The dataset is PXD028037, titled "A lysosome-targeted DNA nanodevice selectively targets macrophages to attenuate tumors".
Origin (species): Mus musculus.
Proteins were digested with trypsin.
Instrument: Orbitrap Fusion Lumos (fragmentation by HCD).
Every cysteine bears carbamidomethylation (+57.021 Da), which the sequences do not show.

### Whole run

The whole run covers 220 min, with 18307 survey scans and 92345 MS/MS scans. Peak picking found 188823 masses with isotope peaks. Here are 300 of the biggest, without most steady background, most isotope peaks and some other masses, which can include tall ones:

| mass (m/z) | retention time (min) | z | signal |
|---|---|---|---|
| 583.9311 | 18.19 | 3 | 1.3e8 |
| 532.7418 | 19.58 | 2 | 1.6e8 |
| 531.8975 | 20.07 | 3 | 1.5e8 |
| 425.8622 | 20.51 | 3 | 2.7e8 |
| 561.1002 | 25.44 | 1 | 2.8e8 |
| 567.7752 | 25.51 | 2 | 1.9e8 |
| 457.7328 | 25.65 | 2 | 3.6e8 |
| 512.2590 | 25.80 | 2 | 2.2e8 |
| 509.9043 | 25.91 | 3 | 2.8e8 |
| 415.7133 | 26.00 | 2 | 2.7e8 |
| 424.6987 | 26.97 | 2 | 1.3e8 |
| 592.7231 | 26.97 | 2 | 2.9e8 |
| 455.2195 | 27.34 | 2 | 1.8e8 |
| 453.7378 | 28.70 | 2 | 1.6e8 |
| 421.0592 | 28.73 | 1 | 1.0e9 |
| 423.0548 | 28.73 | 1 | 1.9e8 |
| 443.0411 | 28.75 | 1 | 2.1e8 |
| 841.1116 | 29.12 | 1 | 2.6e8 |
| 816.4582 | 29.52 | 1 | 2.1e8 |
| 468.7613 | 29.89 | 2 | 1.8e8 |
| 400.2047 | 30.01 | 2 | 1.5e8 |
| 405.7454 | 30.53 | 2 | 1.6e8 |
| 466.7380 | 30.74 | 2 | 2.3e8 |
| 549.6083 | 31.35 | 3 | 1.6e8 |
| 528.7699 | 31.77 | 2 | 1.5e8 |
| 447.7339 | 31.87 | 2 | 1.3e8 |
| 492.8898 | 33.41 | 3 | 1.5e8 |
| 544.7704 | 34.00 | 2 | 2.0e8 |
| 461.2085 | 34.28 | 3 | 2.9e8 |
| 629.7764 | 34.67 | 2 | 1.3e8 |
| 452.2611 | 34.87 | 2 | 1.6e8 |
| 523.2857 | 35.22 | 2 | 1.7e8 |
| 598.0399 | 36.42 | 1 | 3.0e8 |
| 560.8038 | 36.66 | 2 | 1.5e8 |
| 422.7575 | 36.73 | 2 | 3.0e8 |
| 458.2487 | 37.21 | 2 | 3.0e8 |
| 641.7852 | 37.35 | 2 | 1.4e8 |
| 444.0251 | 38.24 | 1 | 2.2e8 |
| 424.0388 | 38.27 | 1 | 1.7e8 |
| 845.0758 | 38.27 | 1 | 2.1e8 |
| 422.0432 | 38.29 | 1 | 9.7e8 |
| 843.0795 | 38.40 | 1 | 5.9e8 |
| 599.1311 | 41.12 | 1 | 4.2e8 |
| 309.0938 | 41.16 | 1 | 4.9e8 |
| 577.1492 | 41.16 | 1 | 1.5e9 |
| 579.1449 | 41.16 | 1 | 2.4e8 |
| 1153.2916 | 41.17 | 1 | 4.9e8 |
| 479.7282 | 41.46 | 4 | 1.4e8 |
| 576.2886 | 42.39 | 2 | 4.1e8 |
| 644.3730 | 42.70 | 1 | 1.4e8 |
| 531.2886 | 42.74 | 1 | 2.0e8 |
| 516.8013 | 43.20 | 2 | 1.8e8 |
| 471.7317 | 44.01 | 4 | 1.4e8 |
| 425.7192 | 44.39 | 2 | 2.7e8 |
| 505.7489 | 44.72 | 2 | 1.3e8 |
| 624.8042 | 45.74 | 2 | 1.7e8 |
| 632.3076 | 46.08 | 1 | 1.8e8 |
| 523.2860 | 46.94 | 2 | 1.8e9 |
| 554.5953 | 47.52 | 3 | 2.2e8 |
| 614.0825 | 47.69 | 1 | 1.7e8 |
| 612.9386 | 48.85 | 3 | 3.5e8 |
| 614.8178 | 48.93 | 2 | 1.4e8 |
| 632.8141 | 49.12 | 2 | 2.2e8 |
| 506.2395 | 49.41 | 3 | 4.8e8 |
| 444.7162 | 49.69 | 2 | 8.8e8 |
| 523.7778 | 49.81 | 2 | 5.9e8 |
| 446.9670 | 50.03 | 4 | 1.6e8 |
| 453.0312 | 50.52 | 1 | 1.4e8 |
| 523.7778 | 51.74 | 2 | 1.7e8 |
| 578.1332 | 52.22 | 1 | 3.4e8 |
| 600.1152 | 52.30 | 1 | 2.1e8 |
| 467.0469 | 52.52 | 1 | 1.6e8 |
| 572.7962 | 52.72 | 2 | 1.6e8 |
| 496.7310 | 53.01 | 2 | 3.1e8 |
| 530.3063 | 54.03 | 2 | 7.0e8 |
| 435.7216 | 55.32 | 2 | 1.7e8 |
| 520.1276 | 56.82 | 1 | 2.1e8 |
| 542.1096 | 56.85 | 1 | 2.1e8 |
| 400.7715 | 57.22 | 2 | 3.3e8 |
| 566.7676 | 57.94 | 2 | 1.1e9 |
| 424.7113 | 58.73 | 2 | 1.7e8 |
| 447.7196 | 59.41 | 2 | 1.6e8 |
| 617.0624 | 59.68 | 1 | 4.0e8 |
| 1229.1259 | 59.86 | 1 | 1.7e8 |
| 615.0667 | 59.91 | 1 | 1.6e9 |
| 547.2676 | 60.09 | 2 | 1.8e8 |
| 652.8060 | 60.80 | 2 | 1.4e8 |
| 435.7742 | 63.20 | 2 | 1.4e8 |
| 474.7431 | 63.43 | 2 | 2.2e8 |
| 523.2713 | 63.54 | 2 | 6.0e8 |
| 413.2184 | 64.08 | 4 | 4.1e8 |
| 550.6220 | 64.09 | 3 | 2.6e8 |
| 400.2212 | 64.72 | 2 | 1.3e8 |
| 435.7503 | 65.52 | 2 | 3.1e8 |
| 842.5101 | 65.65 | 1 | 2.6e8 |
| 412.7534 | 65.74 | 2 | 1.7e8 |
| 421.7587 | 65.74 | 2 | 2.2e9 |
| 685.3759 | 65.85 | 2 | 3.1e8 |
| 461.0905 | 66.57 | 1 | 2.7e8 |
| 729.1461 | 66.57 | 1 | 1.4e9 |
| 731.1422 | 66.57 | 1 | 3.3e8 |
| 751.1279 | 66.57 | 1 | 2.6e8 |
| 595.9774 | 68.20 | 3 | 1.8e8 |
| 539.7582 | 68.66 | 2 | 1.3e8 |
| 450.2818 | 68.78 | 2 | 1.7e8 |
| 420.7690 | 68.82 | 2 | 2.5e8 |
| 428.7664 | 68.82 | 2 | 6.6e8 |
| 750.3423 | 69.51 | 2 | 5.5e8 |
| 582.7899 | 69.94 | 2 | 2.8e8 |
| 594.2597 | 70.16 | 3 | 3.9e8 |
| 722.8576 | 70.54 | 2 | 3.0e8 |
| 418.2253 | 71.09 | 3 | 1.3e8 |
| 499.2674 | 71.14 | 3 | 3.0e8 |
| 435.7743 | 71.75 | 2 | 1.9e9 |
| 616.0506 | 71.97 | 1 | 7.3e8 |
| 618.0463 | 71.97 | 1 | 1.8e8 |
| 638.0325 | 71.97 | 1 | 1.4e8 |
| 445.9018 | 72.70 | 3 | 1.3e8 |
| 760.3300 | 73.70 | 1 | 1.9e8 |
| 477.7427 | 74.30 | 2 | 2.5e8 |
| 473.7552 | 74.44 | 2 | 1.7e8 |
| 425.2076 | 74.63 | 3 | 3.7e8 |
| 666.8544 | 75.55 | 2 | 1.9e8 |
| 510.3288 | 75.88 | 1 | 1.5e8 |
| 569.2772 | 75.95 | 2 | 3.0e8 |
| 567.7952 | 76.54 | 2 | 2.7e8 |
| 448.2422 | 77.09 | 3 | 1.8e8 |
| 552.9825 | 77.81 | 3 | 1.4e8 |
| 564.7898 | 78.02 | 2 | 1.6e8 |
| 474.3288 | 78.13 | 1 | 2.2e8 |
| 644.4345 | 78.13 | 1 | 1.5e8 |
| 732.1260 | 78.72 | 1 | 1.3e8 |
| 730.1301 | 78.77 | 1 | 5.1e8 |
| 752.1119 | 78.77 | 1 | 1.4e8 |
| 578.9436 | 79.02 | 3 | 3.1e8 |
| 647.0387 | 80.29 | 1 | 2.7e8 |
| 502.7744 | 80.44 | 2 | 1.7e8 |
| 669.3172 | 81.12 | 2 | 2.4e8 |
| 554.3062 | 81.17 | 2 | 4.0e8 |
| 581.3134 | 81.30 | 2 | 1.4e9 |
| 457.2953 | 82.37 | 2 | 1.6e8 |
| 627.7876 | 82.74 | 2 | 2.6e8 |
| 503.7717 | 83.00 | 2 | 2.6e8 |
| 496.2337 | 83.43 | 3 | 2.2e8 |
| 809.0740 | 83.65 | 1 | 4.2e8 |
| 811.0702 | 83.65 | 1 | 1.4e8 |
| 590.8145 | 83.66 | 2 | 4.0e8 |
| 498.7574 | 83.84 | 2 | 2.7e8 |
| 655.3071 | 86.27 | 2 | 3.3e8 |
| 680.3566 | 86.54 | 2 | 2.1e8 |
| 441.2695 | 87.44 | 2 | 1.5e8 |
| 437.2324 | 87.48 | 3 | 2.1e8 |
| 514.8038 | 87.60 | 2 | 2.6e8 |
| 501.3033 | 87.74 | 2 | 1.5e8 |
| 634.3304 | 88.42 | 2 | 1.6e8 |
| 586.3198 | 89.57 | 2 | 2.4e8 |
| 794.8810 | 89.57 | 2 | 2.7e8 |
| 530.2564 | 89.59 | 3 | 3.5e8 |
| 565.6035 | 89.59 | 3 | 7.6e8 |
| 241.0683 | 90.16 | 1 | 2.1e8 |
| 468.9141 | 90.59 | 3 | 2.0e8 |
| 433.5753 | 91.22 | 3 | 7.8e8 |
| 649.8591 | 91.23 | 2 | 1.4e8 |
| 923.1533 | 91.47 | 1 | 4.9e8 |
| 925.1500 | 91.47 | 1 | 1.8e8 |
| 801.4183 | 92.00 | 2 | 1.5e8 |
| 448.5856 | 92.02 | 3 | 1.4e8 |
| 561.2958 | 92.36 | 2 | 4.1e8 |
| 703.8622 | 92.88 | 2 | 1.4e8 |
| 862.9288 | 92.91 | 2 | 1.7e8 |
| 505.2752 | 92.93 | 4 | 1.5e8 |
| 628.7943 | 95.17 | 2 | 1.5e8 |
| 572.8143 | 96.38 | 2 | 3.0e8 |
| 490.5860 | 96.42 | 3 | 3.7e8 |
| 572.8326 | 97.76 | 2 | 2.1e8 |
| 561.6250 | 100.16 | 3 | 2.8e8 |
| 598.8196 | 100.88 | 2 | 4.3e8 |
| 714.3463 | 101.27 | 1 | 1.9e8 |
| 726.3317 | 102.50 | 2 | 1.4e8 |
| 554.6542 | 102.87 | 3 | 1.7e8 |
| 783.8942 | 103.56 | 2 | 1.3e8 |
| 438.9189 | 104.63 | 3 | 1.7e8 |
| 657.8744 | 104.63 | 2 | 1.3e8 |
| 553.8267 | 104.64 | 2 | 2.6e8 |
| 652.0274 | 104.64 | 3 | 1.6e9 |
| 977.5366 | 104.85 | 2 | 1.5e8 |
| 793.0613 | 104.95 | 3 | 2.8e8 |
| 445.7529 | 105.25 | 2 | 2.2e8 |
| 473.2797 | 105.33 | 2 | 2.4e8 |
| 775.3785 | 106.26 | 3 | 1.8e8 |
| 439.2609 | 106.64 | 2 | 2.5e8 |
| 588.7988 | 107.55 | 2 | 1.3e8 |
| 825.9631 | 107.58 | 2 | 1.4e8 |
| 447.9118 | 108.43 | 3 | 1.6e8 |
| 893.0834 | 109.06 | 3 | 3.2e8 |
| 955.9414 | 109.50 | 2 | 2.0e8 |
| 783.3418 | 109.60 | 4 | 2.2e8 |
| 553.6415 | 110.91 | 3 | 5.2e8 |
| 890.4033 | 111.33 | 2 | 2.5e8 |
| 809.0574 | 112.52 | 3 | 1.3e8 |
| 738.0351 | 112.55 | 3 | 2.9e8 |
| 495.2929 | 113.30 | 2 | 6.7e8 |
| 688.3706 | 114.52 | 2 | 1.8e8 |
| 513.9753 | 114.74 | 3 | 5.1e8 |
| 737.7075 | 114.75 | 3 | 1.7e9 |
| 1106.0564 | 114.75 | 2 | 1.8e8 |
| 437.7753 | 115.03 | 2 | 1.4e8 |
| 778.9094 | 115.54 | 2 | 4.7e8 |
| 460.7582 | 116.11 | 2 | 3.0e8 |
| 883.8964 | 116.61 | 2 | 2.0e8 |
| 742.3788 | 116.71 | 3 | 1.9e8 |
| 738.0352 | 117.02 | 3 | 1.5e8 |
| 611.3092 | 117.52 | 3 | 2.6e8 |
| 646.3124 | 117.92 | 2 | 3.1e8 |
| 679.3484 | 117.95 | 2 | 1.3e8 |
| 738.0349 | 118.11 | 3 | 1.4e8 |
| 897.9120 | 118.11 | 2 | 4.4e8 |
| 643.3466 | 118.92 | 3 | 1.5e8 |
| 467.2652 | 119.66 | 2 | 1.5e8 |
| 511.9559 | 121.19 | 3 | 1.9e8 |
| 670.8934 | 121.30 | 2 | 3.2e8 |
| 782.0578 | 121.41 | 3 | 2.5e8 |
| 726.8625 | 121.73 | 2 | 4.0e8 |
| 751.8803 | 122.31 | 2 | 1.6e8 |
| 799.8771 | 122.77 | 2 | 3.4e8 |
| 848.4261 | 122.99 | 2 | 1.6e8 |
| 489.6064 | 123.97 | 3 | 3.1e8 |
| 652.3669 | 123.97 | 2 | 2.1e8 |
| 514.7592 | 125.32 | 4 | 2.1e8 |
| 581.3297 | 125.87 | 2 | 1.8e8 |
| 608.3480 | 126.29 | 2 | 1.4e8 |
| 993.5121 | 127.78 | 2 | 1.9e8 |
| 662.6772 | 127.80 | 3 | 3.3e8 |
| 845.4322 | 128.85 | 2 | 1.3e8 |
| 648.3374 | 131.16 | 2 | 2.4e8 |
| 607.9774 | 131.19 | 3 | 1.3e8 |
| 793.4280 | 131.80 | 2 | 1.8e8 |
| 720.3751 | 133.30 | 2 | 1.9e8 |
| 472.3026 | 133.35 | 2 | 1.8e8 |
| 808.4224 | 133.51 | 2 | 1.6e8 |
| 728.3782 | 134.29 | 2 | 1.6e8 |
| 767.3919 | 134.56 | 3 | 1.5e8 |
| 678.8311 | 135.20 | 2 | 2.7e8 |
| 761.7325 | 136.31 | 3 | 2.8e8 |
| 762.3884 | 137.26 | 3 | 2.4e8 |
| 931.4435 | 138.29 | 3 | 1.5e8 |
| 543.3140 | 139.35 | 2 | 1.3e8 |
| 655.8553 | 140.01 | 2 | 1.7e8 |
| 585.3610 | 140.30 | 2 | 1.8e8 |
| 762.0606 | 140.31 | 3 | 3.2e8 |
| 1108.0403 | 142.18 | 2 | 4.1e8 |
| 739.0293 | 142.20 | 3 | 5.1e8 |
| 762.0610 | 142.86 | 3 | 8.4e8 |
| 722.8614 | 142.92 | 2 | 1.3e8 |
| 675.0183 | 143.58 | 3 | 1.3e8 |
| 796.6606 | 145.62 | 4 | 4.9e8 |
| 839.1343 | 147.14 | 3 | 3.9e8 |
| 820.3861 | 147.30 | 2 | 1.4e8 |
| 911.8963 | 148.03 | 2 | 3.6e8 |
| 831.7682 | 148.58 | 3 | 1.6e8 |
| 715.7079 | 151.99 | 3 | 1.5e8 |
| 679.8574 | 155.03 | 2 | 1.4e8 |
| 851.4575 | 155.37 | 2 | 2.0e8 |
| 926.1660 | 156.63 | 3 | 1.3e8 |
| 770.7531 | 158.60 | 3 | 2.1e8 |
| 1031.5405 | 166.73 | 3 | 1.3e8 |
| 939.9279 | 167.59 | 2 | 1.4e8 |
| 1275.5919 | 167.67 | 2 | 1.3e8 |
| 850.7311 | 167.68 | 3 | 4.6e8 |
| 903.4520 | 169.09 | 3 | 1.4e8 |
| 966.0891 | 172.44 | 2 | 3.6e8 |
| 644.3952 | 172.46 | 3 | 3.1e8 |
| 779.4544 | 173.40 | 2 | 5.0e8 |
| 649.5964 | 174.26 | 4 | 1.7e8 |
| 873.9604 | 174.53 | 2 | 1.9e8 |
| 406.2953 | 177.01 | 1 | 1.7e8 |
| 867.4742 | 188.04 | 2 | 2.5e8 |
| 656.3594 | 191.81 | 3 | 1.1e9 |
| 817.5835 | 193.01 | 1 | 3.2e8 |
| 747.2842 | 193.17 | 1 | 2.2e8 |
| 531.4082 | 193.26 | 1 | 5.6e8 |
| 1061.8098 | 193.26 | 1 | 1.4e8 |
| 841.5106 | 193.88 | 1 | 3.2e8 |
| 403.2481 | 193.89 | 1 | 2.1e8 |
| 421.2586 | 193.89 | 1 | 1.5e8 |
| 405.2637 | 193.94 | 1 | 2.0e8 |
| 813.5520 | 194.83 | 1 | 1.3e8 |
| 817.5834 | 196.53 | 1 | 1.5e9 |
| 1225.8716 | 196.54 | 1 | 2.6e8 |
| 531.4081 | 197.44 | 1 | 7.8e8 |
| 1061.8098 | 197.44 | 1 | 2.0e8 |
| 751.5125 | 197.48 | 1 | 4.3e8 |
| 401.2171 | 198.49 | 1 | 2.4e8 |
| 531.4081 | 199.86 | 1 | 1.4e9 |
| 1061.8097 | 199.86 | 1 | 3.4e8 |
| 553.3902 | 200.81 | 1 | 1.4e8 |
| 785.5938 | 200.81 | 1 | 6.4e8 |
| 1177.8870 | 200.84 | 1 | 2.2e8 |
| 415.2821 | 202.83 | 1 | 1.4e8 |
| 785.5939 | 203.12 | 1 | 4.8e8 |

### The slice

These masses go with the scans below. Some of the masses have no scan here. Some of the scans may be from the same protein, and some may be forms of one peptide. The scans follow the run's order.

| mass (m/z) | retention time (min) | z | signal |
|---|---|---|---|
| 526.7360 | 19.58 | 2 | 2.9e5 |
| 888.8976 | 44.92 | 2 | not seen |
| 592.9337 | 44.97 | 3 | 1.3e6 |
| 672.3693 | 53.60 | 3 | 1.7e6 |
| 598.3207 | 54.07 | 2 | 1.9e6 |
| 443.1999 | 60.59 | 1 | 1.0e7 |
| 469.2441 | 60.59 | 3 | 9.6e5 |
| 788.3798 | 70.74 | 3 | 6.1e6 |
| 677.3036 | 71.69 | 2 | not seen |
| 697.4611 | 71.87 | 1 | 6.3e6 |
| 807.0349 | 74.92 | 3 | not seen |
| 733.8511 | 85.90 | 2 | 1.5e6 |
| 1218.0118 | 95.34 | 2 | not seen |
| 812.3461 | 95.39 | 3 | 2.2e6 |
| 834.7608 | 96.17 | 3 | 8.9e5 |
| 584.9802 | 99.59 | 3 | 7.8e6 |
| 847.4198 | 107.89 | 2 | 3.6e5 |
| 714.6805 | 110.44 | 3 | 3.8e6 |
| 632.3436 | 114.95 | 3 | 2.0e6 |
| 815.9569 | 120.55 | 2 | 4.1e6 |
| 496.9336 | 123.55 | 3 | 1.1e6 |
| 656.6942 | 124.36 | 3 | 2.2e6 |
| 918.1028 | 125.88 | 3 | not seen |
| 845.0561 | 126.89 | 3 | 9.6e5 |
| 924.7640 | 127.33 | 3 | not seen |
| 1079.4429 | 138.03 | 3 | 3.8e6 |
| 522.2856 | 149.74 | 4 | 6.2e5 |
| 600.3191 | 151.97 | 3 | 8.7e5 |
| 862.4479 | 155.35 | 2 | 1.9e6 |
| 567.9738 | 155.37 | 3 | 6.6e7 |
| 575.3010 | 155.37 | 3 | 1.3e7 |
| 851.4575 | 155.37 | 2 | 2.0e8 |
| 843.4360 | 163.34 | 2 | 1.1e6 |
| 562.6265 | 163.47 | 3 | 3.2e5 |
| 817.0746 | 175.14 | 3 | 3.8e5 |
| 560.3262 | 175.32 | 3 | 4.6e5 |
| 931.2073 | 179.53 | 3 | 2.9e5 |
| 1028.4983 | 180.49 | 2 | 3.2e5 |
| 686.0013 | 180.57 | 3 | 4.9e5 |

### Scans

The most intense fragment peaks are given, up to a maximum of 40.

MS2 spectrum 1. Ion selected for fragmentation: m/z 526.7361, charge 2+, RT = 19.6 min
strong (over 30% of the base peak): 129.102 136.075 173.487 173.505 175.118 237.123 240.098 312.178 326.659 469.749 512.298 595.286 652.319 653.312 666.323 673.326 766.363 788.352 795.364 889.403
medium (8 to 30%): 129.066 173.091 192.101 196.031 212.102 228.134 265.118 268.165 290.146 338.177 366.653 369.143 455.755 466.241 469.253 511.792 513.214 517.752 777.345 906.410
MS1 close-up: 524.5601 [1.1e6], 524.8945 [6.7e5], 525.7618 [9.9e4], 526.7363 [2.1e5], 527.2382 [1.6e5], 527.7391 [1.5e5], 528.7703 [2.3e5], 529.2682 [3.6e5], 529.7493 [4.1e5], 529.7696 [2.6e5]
Best candidate: EQEAEQYR
Confidence: 99%
Peak labels: y_1+ 175.12, y_2+ 338.18, y_3+ 466.24, y_4+ 595.29, y_5+ 666.32, y_6+ 795.36, y_6-H2O+ 777.35, y_7-NH3+ 906.41, b_2-H2O+ 240.10, b_3-H2O+ 369.14, imm Y 136.08

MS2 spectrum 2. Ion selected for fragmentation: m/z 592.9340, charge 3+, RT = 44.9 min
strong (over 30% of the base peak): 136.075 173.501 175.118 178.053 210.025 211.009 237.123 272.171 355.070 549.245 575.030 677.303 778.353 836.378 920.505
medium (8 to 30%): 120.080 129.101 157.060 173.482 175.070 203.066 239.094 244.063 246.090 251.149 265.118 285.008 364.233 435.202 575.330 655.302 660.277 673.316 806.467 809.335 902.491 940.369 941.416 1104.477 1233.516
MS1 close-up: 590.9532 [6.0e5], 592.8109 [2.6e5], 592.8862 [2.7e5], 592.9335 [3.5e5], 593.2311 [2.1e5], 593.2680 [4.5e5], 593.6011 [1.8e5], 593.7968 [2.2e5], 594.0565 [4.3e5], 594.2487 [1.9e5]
Best candidate: SDVNKEYYTQNMER
Confidence: 99%
Peak labels: y_1+ 175.12, y_3+ 435.20, y_4+ 549.25, y_5+ 677.30, y_6+ 778.35, y_7+ 941.42, y_8+ 1104.48, y_9+ 1233.52, b_2+ 203.07, b_6+ 673.32, b_7+ 836.38, y_5-NH3+ 660.28, b_6-H2O+ 655.30, a_2+ 175.07, internal YT-CO 237.12, internal NM 246.09, internal YT 265.12, imm Y 136.08

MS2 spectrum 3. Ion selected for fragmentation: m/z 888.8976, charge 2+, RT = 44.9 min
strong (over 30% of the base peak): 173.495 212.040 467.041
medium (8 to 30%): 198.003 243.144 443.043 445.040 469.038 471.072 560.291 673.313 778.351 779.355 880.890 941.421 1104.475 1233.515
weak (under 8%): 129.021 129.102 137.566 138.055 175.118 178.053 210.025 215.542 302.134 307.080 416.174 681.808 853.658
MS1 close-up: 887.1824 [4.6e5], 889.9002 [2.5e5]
The same neutral mass as scan 2, in a different charge state and at about the same time. Shared peaks include that scan's b_6+, y_1+, y_6+, y_7+, y_8+ and y_9+.
Best candidate: SDVNKEYYTQNMER
Confidence: 99%
Peak labels: y_1+ 175.12, y_6+ 778.35, y_7+ 941.42, y_8+ 1104.48, y_9+ 1233.52, b_3+ 302.13, b_4+ 416.17, b_6+ 673.31, y_12-NH3++ 779.36

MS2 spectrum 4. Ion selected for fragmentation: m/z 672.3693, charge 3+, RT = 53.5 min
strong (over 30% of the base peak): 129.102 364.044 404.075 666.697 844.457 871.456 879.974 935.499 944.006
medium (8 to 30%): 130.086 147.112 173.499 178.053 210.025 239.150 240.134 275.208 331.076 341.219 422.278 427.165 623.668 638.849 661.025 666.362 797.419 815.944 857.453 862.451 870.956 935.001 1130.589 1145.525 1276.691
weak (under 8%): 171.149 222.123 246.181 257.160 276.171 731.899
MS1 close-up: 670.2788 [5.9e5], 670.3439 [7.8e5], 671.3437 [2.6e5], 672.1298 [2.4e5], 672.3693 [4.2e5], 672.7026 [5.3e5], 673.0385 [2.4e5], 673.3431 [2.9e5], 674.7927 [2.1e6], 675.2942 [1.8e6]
Best candidate: unassigned

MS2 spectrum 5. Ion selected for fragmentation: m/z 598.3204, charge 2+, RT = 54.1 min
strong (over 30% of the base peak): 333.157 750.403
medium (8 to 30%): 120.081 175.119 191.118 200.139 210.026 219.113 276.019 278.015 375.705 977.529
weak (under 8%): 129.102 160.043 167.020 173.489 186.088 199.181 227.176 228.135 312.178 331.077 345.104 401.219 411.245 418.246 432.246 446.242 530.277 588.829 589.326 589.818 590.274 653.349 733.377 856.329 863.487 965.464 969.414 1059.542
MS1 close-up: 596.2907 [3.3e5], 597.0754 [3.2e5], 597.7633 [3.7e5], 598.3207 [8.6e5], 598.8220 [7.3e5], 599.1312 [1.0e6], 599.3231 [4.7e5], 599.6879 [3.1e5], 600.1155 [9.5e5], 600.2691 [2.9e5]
Best candidate: FANLPNQVHR
Confidence: 99%
Peak labels: y_1+ 175.12, y_2+ 312.18, y_3+ 411.25, y_5+ 653.35, y_6+ 750.40, y_6++ 375.71, y_7+ 863.49, y_7++ 432.25, y_8+ 977.53, b_2+ 219.11, b_3+ 333.16, b_4+ 446.24, y_6-NH3+ 733.38, a_2+ 191.12, a_4+ 418.25, internal AN 186.09, internal NL-CO 200.14, internal NL 228.14, imm F 120.08

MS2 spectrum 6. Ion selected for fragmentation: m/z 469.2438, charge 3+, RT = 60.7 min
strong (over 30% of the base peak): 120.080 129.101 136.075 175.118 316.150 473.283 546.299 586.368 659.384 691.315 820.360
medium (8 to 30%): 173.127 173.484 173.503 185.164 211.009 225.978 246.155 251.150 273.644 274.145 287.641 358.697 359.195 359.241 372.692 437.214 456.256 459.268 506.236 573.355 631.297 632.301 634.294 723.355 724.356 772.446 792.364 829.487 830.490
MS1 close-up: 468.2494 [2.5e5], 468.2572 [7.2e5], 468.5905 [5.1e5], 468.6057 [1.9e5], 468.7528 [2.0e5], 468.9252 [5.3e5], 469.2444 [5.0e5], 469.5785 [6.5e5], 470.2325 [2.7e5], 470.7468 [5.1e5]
Best candidate: YRADAGGELNLAR
Confidence: 99%
Peak labels: y_1+ 175.12, y_2+ 246.16, y_3+ 359.24, y_4+ 473.28, y_5+ 586.37, b_4+ 506.24, b_6+ 634.29, b_7+ 691.32, b_8+ 820.36, y_4-NH3+ 456.26, a_8+ 792.36, imm Y 136.08

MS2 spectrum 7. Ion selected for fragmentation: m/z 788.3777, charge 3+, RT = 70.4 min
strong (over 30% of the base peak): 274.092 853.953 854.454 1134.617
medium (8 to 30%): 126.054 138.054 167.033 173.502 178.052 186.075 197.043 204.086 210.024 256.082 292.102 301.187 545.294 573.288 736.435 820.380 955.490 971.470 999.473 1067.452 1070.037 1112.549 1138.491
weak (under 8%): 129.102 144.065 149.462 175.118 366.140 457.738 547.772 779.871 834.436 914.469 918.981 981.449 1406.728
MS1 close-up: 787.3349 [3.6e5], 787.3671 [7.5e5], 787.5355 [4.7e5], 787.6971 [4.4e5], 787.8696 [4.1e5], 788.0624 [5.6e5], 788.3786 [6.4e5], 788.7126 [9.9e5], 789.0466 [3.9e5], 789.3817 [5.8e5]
Best candidate: MVRPNQDGTLIASCSN[+0.9840]DQTVR
Confidence: 70%
Could also be: MVRPNQDGTLIASCSNDQ[+0.9840]TVR, 5%
Peak labels (first sequence): y_1+ 175.12, y_7+ 820.38, y_9+ 1067.45, y_10+ 1138.49, b_9+ 999.47, b_10+ 1112.55, b_9-H2O+ 981.45, b_10-H2O++ 547.77, a_9+ 971.47

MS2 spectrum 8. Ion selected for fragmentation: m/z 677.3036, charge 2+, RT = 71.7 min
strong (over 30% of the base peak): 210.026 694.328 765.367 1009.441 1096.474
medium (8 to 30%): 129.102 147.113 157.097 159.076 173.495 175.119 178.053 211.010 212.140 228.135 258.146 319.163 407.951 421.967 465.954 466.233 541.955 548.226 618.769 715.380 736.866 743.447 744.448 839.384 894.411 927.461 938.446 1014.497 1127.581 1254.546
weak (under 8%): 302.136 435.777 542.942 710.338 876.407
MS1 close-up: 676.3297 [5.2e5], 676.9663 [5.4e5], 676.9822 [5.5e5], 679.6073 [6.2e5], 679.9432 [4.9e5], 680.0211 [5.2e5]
Best candidate: VGTSDEAPMFGDK
Confidence: 99%
Peak labels: y_1+ 147.11, y_3+ 319.16, y_4+ 466.23, y_6+ 694.33, y_7+ 765.37, y_8+ 894.41, y_9+ 1009.44, y_10+ 1096.47, y_12+ 1254.55, b_2+ 157.10, b_3+ 258.15, y_3-NH3+ 302.14, y_8-H2O+ 876.41, y_12-H2O++ 618.77, a_2+ 129.10, internal GT 159.08, internal PMFGD 548.23
Further peaks fit a co-eluting peptide: VQISPDSGGLPER (2+), giving y_1+ 175.12, b_2+ 228.14, y_7+ 715.38, y_9+ 927.46, y_10+ 1014.50, y_11+ 1127.58

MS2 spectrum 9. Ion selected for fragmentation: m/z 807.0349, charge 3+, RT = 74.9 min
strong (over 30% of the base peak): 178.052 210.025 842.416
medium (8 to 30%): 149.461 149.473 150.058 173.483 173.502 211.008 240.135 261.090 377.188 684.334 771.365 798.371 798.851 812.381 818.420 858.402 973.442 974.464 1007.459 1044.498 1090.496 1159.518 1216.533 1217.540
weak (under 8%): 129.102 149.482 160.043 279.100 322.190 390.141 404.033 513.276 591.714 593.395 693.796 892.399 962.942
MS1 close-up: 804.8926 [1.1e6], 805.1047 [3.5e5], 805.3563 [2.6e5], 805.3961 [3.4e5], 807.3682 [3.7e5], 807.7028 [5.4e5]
Best candidate: RLNEGNSAMAN[+0.9840]GIEKEPEAQEM
Confidence: 98%
Peak labels: y_1+ 150.06, y_2+ 279.10, b_4+ 513.28, b_6+ 684.33, b_7+ 771.37, b_8+ 842.42, b_9+ 973.44, b_10+ 1044.50, b_11+ 1159.52, b_12+ 1216.53, b_16++ 858.40, y_2-H2O+ 261.09, b_7-H2O++ 377.19, b_18-NH3++ 962.94, b_12+ iso1 1217.54

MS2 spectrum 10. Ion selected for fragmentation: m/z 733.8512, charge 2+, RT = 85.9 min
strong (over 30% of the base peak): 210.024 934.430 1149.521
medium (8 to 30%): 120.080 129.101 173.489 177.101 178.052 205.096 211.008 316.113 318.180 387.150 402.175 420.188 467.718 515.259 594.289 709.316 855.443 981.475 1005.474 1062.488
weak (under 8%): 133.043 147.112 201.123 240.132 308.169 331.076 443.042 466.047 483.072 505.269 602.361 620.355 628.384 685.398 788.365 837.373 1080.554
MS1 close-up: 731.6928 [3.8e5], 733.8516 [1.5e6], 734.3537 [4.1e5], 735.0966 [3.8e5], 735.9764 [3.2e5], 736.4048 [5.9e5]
Best candidate: GFLSGAPQDCSSLK
Confidence: 99%
Peak labels: y_1+ 147.11, y_5+ 594.29, y_6+ 709.32, y_7+ 837.37, y_8+ 934.43, y_8++ 467.72, y_9+ 1005.47, y_10+ 1062.49, y_11+ 1149.52, b_2+ 205.10, b_3+ 318.18, y_1-H2O+ 129.10, b_6-H2O+ 515.26, a_2+ 177.10, internal LS 201.12, imm F 120.08, imm C(cam) 133.04

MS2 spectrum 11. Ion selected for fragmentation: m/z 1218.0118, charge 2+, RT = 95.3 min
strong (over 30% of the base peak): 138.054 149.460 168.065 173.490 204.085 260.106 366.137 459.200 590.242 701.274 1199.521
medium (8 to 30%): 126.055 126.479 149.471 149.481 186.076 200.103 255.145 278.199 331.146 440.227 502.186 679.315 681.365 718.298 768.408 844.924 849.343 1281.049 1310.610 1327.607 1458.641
Best candidate: MQAQMQMQMQGGDSDSGALGQHV
Confidence: 99%
Peak labels: y_2+ 255.15, y_4+ 440.23, y_7+ 681.37, y_8+ 768.41, y_13+ 1199.52, y_14+ 1327.61, y_15+ 1458.64, b_2+ 260.11, b_3+ 331.15, b_4+ 459.20, b_5+ 590.24, b_6+ 718.30, b_7+ 849.34, b_6-NH3+ 701.27, internal QA 200.10

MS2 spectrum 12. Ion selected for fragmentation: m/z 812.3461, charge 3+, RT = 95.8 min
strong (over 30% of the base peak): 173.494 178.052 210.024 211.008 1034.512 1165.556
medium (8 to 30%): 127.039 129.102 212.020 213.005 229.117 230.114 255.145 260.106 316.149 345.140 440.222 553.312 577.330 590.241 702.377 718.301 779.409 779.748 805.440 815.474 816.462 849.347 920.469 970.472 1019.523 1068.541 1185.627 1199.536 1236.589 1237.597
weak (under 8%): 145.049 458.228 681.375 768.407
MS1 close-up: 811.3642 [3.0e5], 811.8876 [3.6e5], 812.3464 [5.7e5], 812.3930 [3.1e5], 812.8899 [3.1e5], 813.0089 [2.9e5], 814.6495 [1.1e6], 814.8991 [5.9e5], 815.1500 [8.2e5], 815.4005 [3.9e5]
The same neutral mass as scan 11, in a different charge state and at about the same time. Recurring here: scan 11's b_5+, b_6+, b_7+, y_2+, y_4+, y_7+, y_8+ and y_13+.
Best candidate: MQAQMQMQMQGGDSDSGALGQHV
Confidence: 99%
Peak labels: y_2+ 255.15, y_4+ 440.22, y_5+ 553.31, y_7+ 681.38, y_8+ 768.41, y_10+ 970.47, y_13+ 1199.54, b_2+ 260.11, b_5+ 590.24, b_6+ 718.30, b_7+ 849.35

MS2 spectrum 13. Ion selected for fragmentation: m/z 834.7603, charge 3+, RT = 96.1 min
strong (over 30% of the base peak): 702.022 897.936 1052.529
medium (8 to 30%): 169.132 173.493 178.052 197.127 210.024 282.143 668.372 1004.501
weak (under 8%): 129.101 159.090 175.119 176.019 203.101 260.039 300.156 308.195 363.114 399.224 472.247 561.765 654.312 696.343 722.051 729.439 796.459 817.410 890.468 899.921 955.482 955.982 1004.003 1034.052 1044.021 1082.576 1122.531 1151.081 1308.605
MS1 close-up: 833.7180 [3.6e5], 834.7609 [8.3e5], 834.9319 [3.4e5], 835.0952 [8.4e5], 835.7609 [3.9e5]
Best candidate: TTPVPPLPNASNVCEEKPVPAER
Confidence: 90%
Peak labels: y_1+ 175.12, y_4+ 472.25, y_6+ 668.37, y_7+ 796.46, y_17++ 955.48, y_18++ 1004.00, y_19++ 1052.53, b_2+ 203.10, b_3+ 300.16, b_4+ 399.22, y_19-NH3++ 1044.02, b_3-H2O+ 282.14, internal PPL 308.20, y_17++ iso1 955.98, y_18++ iso1 1004.50

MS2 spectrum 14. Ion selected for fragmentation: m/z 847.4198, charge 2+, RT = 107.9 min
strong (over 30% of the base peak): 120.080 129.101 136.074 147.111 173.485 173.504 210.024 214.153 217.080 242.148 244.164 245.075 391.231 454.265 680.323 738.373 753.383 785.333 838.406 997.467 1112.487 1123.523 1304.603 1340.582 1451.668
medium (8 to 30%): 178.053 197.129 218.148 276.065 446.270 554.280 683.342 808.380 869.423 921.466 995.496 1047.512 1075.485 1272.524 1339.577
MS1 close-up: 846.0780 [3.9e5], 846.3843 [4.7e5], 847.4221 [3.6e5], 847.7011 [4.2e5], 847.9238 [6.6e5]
Best candidate: QLLDTSDIQGEEFAK
Confidence: 99%
Peak labels: y_1+ 147.11, y_2+ 218.15, y_6+ 680.32, y_7+ 808.38, y_8+ 921.47, y_10+ 1123.52, y_12+ 1339.58, b_2+ 242.15, y_1-H2O+ 129.10, b_5-NH3+ 554.28, b_8-NH3+ 869.42, b_9-NH3+ 997.47, a_2+ 214.15, precursor-H2O++ 838.41, imm F 120.08, y_12+ iso1 1340.58

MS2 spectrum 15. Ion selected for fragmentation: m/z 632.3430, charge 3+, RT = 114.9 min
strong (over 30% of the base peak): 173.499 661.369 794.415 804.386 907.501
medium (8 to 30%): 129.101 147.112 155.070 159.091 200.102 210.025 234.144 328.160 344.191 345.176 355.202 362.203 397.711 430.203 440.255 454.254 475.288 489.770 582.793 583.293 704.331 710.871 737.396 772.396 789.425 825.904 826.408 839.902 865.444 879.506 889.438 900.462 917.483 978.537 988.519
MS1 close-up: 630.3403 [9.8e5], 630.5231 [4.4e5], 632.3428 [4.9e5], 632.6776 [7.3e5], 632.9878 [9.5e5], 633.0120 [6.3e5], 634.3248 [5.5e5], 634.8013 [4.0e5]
Best candidate: GSERPPIGIAQQWIQSK
Confidence: 99%
Peak labels: y_1+ 147.11, y_2+ 234.14, y_3+ 362.20, y_4+ 475.29, y_5+ 661.37, y_6+ 789.43, y_7+ 917.48, y_8+ 988.52, b_4+ 430.20, b_7+ 737.40, b_8+ 794.42, b_8++ 397.71, b_9+ 907.50, b_9++ 454.25, b_10+ 978.54, b_10++ 489.77, b_13++ 710.87, y_1-H2O+ 129.10, y_3-H2O+ 344.19, y_3-NH3+ 345.18, y_6-NH3+ 772.40, y_7-NH3+ 900.46, a_9+ 879.51, internal AQ 200.10, internal AQQ 328.16, imm W 159.09

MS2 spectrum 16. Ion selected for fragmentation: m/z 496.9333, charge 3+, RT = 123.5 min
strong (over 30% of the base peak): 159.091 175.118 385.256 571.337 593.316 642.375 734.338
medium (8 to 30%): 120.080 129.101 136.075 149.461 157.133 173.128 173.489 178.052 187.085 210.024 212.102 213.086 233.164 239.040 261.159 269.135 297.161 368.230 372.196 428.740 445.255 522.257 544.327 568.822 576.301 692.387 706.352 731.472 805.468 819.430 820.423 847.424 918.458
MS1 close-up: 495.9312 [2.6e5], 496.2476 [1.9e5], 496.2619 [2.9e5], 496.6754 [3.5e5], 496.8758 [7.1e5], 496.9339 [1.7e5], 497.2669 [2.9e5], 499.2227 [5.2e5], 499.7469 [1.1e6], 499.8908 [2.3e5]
Best candidate: KTEYPDIAWPLR
Confidence: 99%
Peak labels: y_1+ 175.12, y_3+ 385.26, y_4+ 571.34, y_5+ 642.38, b_4+ 522.26, b_6+ 734.34, b_7+ 847.42, b_8+ 918.46, y_3-NH3+ 368.23, a_7+ 819.43, internal PD 213.09, imm Y 136.08, imm W 159.09

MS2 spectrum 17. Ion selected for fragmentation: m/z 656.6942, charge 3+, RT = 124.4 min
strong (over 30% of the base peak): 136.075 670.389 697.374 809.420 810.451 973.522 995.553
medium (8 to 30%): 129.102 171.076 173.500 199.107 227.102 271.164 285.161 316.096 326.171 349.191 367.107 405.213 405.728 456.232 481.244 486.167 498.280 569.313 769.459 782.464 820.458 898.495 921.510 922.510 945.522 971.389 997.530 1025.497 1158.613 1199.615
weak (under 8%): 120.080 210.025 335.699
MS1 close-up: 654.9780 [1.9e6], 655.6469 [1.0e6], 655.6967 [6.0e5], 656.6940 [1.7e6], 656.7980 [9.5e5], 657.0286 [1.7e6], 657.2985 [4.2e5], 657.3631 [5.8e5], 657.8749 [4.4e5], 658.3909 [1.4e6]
Best candidate: RGQNIQLYPEVPEVLGR
Confidence: 99%
Peak labels: y_6+ 670.39, y_6++ 335.70, y_7+ 769.46, y_8+ 898.50, y_9+ 995.55, y_9++ 498.28, y_10+ 1158.61, b_4+ 456.23, b_5+ 569.31, b_5++ 285.16, b_6+ 697.37, b_6++ 349.19, b_7+ 810.45, b_7++ 405.73, b_8+ 973.52, b_10+ 1199.62, a_7+ 782.46, a_8+ 945.52, internal PE-CO 199.11, internal PE 227.10, internal PEV 326.17, internal QLY 405.21, imm Y 136.08

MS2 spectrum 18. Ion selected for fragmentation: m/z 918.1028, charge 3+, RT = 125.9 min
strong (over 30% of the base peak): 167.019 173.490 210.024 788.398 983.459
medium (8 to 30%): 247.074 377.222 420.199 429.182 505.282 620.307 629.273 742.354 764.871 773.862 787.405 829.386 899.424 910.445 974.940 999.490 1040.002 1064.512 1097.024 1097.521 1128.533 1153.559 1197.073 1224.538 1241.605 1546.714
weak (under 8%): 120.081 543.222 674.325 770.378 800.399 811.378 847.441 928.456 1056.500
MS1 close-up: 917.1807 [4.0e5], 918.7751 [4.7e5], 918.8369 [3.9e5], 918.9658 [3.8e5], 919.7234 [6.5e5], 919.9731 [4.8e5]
Best candidate: MDLSLNIPANHPPQEESCGSSLLSR
Confidence: 90%
Peak labels: y_11+ 1224.54, y_14+ 1546.71, y_14++ 773.86, y_16++ 899.42, y_18++ 983.46, y_19++ 1040.00, y_20++ 1097.02, y_21++ 1153.56, y_22++ 1197.07, b_2+ 247.07, b_6+ 674.33, b_7+ 787.41, b_14++ 764.87, y_18-NH3++ 974.94, b_4-H2O+ 429.18, b_7-NH3+ 770.38, internal PANH 420.20, y_20++ iso1 1097.52

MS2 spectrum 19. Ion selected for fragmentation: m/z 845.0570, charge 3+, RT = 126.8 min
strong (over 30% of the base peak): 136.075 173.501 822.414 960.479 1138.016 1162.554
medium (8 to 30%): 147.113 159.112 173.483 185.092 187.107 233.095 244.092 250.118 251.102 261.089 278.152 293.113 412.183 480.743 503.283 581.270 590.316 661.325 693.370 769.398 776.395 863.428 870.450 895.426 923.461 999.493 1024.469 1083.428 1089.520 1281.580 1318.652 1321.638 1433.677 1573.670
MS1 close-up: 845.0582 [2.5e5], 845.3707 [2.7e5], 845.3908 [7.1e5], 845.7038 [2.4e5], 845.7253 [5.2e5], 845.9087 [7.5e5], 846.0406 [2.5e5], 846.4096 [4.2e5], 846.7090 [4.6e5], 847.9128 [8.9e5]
Best candidate: FREFLETQDDYEPSWSLQDK
Confidence: 99%
Peak labels: y_1+ 147.11, y_4+ 503.28, y_5+ 590.32, y_6+ 776.40, y_7+ 863.43, y_8+ 960.48, y_8++ 480.74, y_9+ 1089.52, b_5+ 693.37, b_6+ 822.41, b_7+ 923.46, b_10+ 1281.58, b_12+ 1573.67, imm Y 136.08

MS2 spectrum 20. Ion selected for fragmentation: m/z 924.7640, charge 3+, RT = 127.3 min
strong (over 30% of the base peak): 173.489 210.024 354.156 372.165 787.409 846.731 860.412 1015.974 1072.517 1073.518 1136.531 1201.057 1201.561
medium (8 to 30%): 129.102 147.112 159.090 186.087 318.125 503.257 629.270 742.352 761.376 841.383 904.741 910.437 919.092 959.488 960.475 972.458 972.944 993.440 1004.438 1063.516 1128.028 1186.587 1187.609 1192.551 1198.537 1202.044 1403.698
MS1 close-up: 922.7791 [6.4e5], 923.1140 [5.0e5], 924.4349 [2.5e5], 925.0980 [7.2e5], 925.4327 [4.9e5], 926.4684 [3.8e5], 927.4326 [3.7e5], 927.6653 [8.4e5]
Best candidate: AYHEQLSVAEITNACFEPANQMVK and a sodium ion in place of a proton (+21.982 Da), position not fixed by the fragments
Confidence: 40%
Peak labels: y_1+ 147.11, y_7+ 787.41, y_9+ 1063.52, y_17++ 972.46, y_18++ 1015.97, y_19++ 1072.52, y_20++ 1136.53, y_21++ 1201.06, y_22+++ 846.73, b_3+ 372.17, b_5+ 629.27, b_6+ 742.35, b_17++ 993.44, b_21++ 1198.54, y_1-H2O+ 129.10, y_20-NH3++ 1128.03, y_21-NH3++ 1192.55, b_3-H2O+ 354.16, b_8-H2O+ 910.44, precursor-NH3+++ 919.09, internal NA 186.09, y_21++ iso1 1201.56

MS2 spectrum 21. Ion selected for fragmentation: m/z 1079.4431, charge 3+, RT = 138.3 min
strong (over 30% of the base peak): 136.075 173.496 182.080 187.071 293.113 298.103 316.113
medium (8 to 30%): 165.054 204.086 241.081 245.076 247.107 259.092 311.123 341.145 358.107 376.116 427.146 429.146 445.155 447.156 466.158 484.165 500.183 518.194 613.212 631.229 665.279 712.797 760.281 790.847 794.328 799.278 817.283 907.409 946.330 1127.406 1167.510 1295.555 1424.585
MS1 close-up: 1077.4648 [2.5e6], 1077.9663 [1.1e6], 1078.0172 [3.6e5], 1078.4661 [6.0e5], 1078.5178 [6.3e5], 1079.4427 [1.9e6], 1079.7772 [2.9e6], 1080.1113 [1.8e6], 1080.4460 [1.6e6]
Best candidate: EDMAALEKDYEEVGVDSVEGEGEEEGEEY
Confidence: 90%
Peak labels: y_1+ 182.08, y_2+ 311.12, y_10+ 1127.41, b_2+ 245.08, b_3+ 376.12, b_4+ 447.16, b_5+ 518.19, b_11+ 1295.56, b_12+ 1424.59, b_12++ 712.80, b_14++ 790.85, y_2-H2O+ 293.11, b_3-H2O+ 358.11, b_4-H2O+ 429.15, b_5-H2O+ 500.18, internal EG 187.07, internal EE-H2O 241.08, internal EE 259.09, internal EGE-H2O 298.10, internal EGE 316.11, internal EGEE 445.16, imm Y 136.08

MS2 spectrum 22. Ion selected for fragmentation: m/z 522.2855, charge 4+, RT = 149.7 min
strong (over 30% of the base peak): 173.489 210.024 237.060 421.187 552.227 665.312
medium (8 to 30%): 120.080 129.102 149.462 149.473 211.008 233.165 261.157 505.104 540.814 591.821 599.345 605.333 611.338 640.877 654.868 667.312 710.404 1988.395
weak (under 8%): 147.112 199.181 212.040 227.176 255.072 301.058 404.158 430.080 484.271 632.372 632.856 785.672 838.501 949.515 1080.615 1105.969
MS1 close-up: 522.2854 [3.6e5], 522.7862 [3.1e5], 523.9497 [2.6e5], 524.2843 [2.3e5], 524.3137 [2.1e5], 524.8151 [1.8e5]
Best candidate: FLVHNVKELEVLLMCNK
Confidence: 99%
Peak labels: y_1+ 147.11, y_3+ 421.19, y_4+ 552.23, y_5+ 665.31, b_2+ 261.16, b_5+ 611.34, b_6+ 710.40, b_7+ 838.50, b_8++ 484.27, b_9+ 1080.62, b_9++ 540.81, b_10++ 605.33, b_11++ 654.87, y_1-H2O+ 129.10, y_3-NH3+ 404.16, b_8-H2O+ 949.52, a_2+ 233.17, internal LL-CO 199.18, internal LL 227.18, imm F 120.08

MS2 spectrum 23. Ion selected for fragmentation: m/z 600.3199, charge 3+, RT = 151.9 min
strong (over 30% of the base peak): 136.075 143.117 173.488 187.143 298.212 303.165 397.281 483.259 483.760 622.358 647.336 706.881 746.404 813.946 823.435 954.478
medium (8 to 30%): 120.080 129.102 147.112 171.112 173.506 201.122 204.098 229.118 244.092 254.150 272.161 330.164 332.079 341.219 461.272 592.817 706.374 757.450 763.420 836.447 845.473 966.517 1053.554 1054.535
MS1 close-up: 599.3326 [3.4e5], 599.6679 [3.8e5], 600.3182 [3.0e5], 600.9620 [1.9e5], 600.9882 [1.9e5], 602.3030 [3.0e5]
Best candidate: KGFEFTLMVVGESGLGK
Confidence: 90%
Peak labels: y_1+ 147.11, y_5+ 461.27, y_7+ 647.34, y_8+ 746.40, y_9+ 845.47, b_7+ 823.44, b_8+ 954.48, y_1-H2O+ 129.10, imm F 120.08

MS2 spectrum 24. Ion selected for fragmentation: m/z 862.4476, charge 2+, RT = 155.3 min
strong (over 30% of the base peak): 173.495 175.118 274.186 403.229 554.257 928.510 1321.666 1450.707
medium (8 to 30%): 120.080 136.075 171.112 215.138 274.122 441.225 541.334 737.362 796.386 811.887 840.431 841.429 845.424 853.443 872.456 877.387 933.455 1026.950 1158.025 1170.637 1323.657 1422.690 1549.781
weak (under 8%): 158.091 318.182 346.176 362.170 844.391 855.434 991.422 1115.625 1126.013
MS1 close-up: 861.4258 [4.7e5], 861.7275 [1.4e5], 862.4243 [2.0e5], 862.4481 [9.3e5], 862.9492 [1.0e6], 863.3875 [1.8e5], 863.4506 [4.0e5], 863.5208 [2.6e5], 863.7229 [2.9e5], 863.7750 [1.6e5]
Best candidate: AVFVDLEPTVIDEVR plus a sodium ion in place of a proton (+21.982 Da), site not determined
Confidence: 90%
Peak labels: y_1+ 175.12, y_2+ 274.19, y_3+ 403.23, y_8+ 928.51, y_10+ 1170.64, b_2+ 171.11, b_3+ 318.18, b_5+ 554.26, b_7+ 796.39, b_12+ 1321.67, b_13+ 1450.71, b_14+ 1549.78, y_1-NH3+ 158.09, precursor-H2O++ 853.44, imm F 120.08

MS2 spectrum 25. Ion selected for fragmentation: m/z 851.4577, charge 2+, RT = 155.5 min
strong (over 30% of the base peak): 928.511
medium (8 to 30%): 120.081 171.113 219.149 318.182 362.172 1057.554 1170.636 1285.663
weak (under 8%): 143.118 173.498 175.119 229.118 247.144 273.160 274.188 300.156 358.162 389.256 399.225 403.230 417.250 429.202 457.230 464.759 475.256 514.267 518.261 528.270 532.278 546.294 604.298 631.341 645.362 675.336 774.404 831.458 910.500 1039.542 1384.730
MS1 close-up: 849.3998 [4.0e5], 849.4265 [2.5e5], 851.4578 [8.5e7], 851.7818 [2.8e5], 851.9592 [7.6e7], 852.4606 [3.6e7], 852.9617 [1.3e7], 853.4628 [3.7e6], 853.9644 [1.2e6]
Against scan 24, this peptide measures about 21.98 Da lighter. Recurring here: scan 24's b_2+, b_3+, y_1+, y_2+, y_3+, y_8+ and y_10+. Moved by the same mass: scan 24's b_5+ to 532.28, b_7+ to 774.40.
Best candidate: AVFVDLEPTVIDEVR
Confidence: 99%
Peak labels: y_1+ 175.12, y_2+ 274.19, y_3+ 403.23, y_4+ 518.26, y_5+ 631.34, y_7+ 831.46, y_8+ 928.51, y_8++ 464.76, y_9+ 1057.55, y_10+ 1170.64, y_11+ 1285.66, y_12+ 1384.73, b_2+ 171.11, b_3+ 318.18, b_4+ 417.25, b_5+ 532.28, b_6+ 645.36, b_7+ 774.40, y_8-H2O+ 910.50, y_9-H2O+ 1039.54, b_5-H2O+ 514.27, a_2+ 143.12, a_4+ 389.26, internal VF-CO 219.15, internal DL 229.12, internal VF 247.14, internal DLE 358.16, internal FVD 362.17, internal VDLE 457.23, internal FVDL 475.26, imm F 120.08

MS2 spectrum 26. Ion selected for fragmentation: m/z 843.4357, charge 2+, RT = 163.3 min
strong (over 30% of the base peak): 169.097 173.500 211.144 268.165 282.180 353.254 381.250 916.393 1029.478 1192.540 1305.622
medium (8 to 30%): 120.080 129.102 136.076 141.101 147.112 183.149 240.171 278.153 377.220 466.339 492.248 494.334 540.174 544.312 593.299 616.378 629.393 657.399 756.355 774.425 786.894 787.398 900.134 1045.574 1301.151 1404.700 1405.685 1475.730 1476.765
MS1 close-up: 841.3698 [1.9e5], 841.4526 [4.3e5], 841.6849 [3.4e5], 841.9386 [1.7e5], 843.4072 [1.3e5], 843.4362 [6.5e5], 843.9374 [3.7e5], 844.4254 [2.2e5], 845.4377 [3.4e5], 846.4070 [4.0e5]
Best candidate: IPAVLYLCYTDVMK
Confidence: 99%
Peak labels: y_1+ 147.11, y_2+ 278.15, y_3+ 377.22, y_4+ 492.25, y_5+ 593.30, y_6+ 756.36, y_7+ 916.39, y_8+ 1029.48, y_9+ 1192.54, y_10+ 1305.62, y_11+ 1404.70, y_12+ 1475.73, y_13++ 786.89, b_2+ 211.14, b_3+ 282.18, b_4+ 381.25, b_5+ 494.33, b_6+ 657.40, y_1-H2O+ 129.10, a_2+ 183.15, a_4+ 353.25, a_5+ 466.34, internal PA-CO 141.10, internal PA 169.10, internal PAV 268.17, internal CYTD 540.17, internal PAVLY 544.31, imm Y 136.08, y_13++ iso1 787.40

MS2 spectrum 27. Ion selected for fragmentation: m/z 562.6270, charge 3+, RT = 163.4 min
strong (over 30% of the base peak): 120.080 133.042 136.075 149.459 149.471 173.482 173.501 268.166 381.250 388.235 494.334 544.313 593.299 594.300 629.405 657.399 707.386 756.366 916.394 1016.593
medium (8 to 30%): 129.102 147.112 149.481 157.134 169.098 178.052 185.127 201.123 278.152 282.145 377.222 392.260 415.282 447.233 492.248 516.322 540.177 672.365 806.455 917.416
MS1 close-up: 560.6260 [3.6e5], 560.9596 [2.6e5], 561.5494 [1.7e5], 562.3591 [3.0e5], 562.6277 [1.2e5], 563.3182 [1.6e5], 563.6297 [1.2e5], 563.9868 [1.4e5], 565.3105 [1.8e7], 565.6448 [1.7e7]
Same neutral mass as scan 26, at another charge and at about the same time. Recurring here: that scan's b_6+, y_1+, y_2+, y_3+, y_4+, y_5+, y_6+ and y_7+.
Best candidate: IPAVLYLCYTDVMK
Confidence: 99%
Peak labels: y_1+ 147.11, y_2+ 278.15, y_3+ 377.22, y_4+ 492.25, y_5+ 593.30, y_6+ 756.37, y_7+ 916.39, b_4+ 381.25, b_5+ 494.33, b_6+ 657.40, y_1-H2O+ 129.10, a_6+ 629.41, internal PAV 268.17, internal CYTD 540.18, internal PAVLY 544.31, imm C(cam) 133.04, imm Y 136.08
Further peaks fit a co-eluting peptide: ALESSIAPIVIFASNR (3+), giving b_2+ 185.13, y_4+ 447.23, y_5+ 594.30, y_6+ 707.39, y_7+ 806.46, y_9+ 1016.59

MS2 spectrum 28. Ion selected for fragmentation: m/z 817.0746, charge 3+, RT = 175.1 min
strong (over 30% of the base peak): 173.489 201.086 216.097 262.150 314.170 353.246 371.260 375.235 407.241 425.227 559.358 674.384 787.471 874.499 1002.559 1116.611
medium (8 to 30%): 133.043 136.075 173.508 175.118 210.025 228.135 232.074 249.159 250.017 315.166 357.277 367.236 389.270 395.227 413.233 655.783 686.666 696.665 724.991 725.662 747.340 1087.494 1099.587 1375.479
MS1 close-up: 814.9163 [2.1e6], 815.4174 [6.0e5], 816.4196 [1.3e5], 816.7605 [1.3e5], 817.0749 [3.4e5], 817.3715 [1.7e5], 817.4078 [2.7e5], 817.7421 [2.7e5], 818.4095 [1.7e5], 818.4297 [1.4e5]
Best candidate: EAIVSQMTEACLNQSLDALLSR
Confidence: 99%
Peak labels: y_1+ 175.12, y_2+ 262.15, y_3+ 375.24, y_5+ 559.36, y_6+ 674.38, y_7+ 787.47, y_8+ 874.50, y_9+ 1002.56, y_10+ 1116.61, b_2+ 201.09, b_3+ 314.17, b_4+ 413.23, y_10-NH3+ 1099.59, b_4-H2O+ 395.23, internal SQ 216.10, internal LN 228.14, internal AC 232.07, internal VSQ 315.17, imm C(cam) 133.04

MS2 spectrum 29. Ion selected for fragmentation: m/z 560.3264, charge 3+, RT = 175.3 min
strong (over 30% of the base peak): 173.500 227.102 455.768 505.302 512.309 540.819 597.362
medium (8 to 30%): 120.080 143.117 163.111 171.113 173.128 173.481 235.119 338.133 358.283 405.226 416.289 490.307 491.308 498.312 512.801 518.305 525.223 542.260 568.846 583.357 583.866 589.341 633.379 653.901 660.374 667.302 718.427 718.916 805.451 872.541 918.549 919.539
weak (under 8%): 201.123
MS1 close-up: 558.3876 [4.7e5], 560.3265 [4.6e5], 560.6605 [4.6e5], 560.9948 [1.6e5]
Best candidate: GLPHIAAVLHALLEQP
Confidence: 99%
Peak labels: b_2+ 171.11, b_4+ 405.23, b_5+ 518.31, b_6+ 589.34, b_7+ 660.37, b_9+ 872.54, b_10++ 505.30, b_11++ 540.82, b_12++ 597.36, b_13++ 653.90, b_14++ 718.43, y_2-NH3+ 227.10, a_2+ 143.12, internal PH 235.12

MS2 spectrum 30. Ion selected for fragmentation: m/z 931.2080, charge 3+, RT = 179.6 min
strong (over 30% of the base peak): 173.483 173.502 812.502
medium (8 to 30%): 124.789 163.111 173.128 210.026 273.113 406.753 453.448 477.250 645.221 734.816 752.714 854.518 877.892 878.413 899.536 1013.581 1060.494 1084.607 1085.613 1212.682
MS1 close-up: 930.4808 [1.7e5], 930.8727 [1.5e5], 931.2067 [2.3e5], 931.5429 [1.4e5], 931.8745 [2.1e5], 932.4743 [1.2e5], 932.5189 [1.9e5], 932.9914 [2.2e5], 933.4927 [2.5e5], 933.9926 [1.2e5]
Best candidate: no reliable match

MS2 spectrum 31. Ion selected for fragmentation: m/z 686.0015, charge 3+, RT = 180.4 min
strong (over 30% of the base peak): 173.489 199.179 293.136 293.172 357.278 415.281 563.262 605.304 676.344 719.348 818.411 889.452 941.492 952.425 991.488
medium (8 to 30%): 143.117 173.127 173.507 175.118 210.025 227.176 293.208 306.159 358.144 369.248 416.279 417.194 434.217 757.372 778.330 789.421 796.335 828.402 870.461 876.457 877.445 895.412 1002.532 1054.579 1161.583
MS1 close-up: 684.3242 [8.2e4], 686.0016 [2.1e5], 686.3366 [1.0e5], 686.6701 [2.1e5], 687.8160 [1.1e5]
Best candidate: APMEFGYVGIDSILEQMR
Confidence: 99%
Peak labels: y_1+ 175.12, y_2+ 306.16, y_3+ 434.22, y_4+ 563.26, y_5+ 676.34, y_6+ 789.42, y_7+ 876.46, y_8+ 991.49, y_10+ 1161.58, b_7+ 796.34, b_8+ 895.41, b_9+ 952.43, y_3-NH3+ 417.19, b_7-H2O+ 778.33, internal PME 358.14

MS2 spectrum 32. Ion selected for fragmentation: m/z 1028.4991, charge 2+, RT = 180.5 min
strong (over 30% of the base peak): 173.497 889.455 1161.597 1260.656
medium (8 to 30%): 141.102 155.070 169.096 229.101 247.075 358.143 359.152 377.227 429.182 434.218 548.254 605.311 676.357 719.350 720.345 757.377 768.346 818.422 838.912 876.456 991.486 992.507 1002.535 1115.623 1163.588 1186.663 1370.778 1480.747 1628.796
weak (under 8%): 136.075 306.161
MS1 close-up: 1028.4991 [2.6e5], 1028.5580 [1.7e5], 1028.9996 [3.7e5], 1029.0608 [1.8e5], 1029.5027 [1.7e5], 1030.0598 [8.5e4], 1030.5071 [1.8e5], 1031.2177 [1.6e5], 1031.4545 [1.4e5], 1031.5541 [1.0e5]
The same neutral mass as scan 31, in a different charge state and at about the same time. Shared peaks include that scan's y_2+, y_3+, y_5+, y_7+, y_8+ and y_10+.
Best candidate: APMEFGYVGIDSILEQMR
Confidence: 99%
Peak labels: y_2+ 306.16, y_3+ 434.22, y_5+ 676.36, y_7+ 876.46, y_8+ 991.49, y_10+ 1161.60, y_11+ 1260.66, y_13+ 1480.75, b_2+ 169.10, b_4+ 429.18, a_2+ 141.10, internal PME 358.14, imm Y 136.08

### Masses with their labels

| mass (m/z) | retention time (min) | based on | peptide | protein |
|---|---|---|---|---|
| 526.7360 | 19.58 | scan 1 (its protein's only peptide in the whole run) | EQEAEQYR | Gabpb2 (rests on one peptide) |
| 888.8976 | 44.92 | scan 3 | SDVNKEYYTQNMER | Rbm22 |
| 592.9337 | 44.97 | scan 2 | SDVNKEYYTQNMER | Rbm22 |
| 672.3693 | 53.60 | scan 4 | no label | - |
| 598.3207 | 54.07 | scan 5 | FANLPNQVHR | Septin2 |
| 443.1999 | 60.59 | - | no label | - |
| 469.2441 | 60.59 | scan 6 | YRADAGGELNLAR | Acot2 |
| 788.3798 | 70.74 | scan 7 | MVRPNQDGTLIASCSN[+0.9840]DQTVR (uncertain) | Pafah1b1, if the peptide is right |
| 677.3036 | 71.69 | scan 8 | VGTSDEAPMFGDK | Fkbp5 |
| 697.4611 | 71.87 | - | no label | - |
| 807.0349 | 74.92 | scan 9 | RLNEGNSAMAN[+0.9840]GIEKEPEAQEM | Septin9 |
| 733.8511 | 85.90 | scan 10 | GFLSGAPQDCSSLK | Ripk2 |
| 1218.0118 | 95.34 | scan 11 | MQAQMQMQMQGGDSDSGALGQHV | Septin2 |
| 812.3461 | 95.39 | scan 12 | MQAQMQMQMQGGDSDSGALGQHV | Septin2 |
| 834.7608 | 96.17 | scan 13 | TTPVPPLPNASNVCEEKPVPAER | Blnk |
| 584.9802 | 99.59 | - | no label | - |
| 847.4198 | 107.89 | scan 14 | QLLDTSDIQGEEFAK | Ripk2 |
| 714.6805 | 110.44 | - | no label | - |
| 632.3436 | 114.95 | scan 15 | GSERPPIGIAQQWIQSK | Ripk2 |
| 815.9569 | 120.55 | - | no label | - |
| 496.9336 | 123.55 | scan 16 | KTEYPDIAWPLR | Ripk2 |
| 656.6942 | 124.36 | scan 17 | RGQNIQLYPEVPEVLGR | Mdp1 |
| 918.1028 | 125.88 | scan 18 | MDLSLNIPANHPPQEESCGSSLLSR | Ripk2 |
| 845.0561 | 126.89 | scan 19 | FREFLETQDDYEPSWSLQDK | Arfgap1 |
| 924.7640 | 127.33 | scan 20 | AYHEQLSVAEITNACFEPANQMVK + a sodium ion in place of a proton (+21.982 Da) (site open) (only a guess) | Tuba1b (or a close relative), if the peptide is right |
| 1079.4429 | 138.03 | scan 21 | EDMAALEKDYEEVGVDSVEGEGEEEGEEY | Tuba1b (or a close relative) |
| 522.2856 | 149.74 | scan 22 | FLVHNVKELEVLLMCNK | Rpl32 |
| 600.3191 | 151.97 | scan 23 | KGFEFTLMVVGESGLGK | Septin2 |
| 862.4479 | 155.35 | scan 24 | AVFVDLEPTVIDEVR and a sodium ion in place of a proton (+21.982 Da), position not fixed by the fragments | Tuba1b (or a close relative) |
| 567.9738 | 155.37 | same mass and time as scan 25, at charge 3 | AVFVDLEPTVIDEVR | Tuba1b (or a close relative) |
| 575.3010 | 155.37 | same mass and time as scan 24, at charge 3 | AVFVDLEPTVIDEVR with a sodium ion in place of a proton (+21.982 Da) (unlocalised) | Tuba1b (or a close relative) |
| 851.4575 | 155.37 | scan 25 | AVFVDLEPTVIDEVR | Tuba1b (or a close relative) |
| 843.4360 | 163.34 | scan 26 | IPAVLYLCYTDVMK | Psmg1 |
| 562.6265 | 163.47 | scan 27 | IPAVLYLCYTDVMK | Psmg1 |
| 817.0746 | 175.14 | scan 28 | EAIVSQMTEACLNQSLDALLSR | Ripk2 |
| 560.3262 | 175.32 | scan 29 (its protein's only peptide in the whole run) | GLPHIAAVLHALLEQP | Leucine-rich repeat and calponin homology domain-containing protein 4 (Q8C2M4) (rests on one peptide) |
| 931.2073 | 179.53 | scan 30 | no label | - |
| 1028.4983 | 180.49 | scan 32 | APMEFGYVGIDSILEQMR | Septin9 |
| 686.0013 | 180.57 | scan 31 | APMEFGYVGIDSILEQMR | Septin9 |

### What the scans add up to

- Scans 5, 11, 12 and 23: 3 peptides of Septin-2 (Septin2, P42208). These scans cover residues 20-29, 34-50 and 339-361 of its 361 residues.
- Scans 9, 31 and 32: 2 peptides of Septin-9 (Septin9, Q80UG5). These scans cover residues 270-287 and 562-583 of its 583 residues.
- Scans 10, 14, 15, 16, 18 and 28: 6 peptides of Receptor-interacting serine/threonine-protein kinase 2 (Ripk2, P58801). These scans cover residues 110-121, 328-352, 370-383, 426-442, 444-465 and 488-502 of its 539 residues.
- Scans 21, 24 and 25: 2 peptides of Tubulin alpha-1B chain (Tuba1b, P05213). These scans cover residues 65-79 and 423-451 of its 451 residues. Each could also come from a close relative. Scan 20 may belong here too.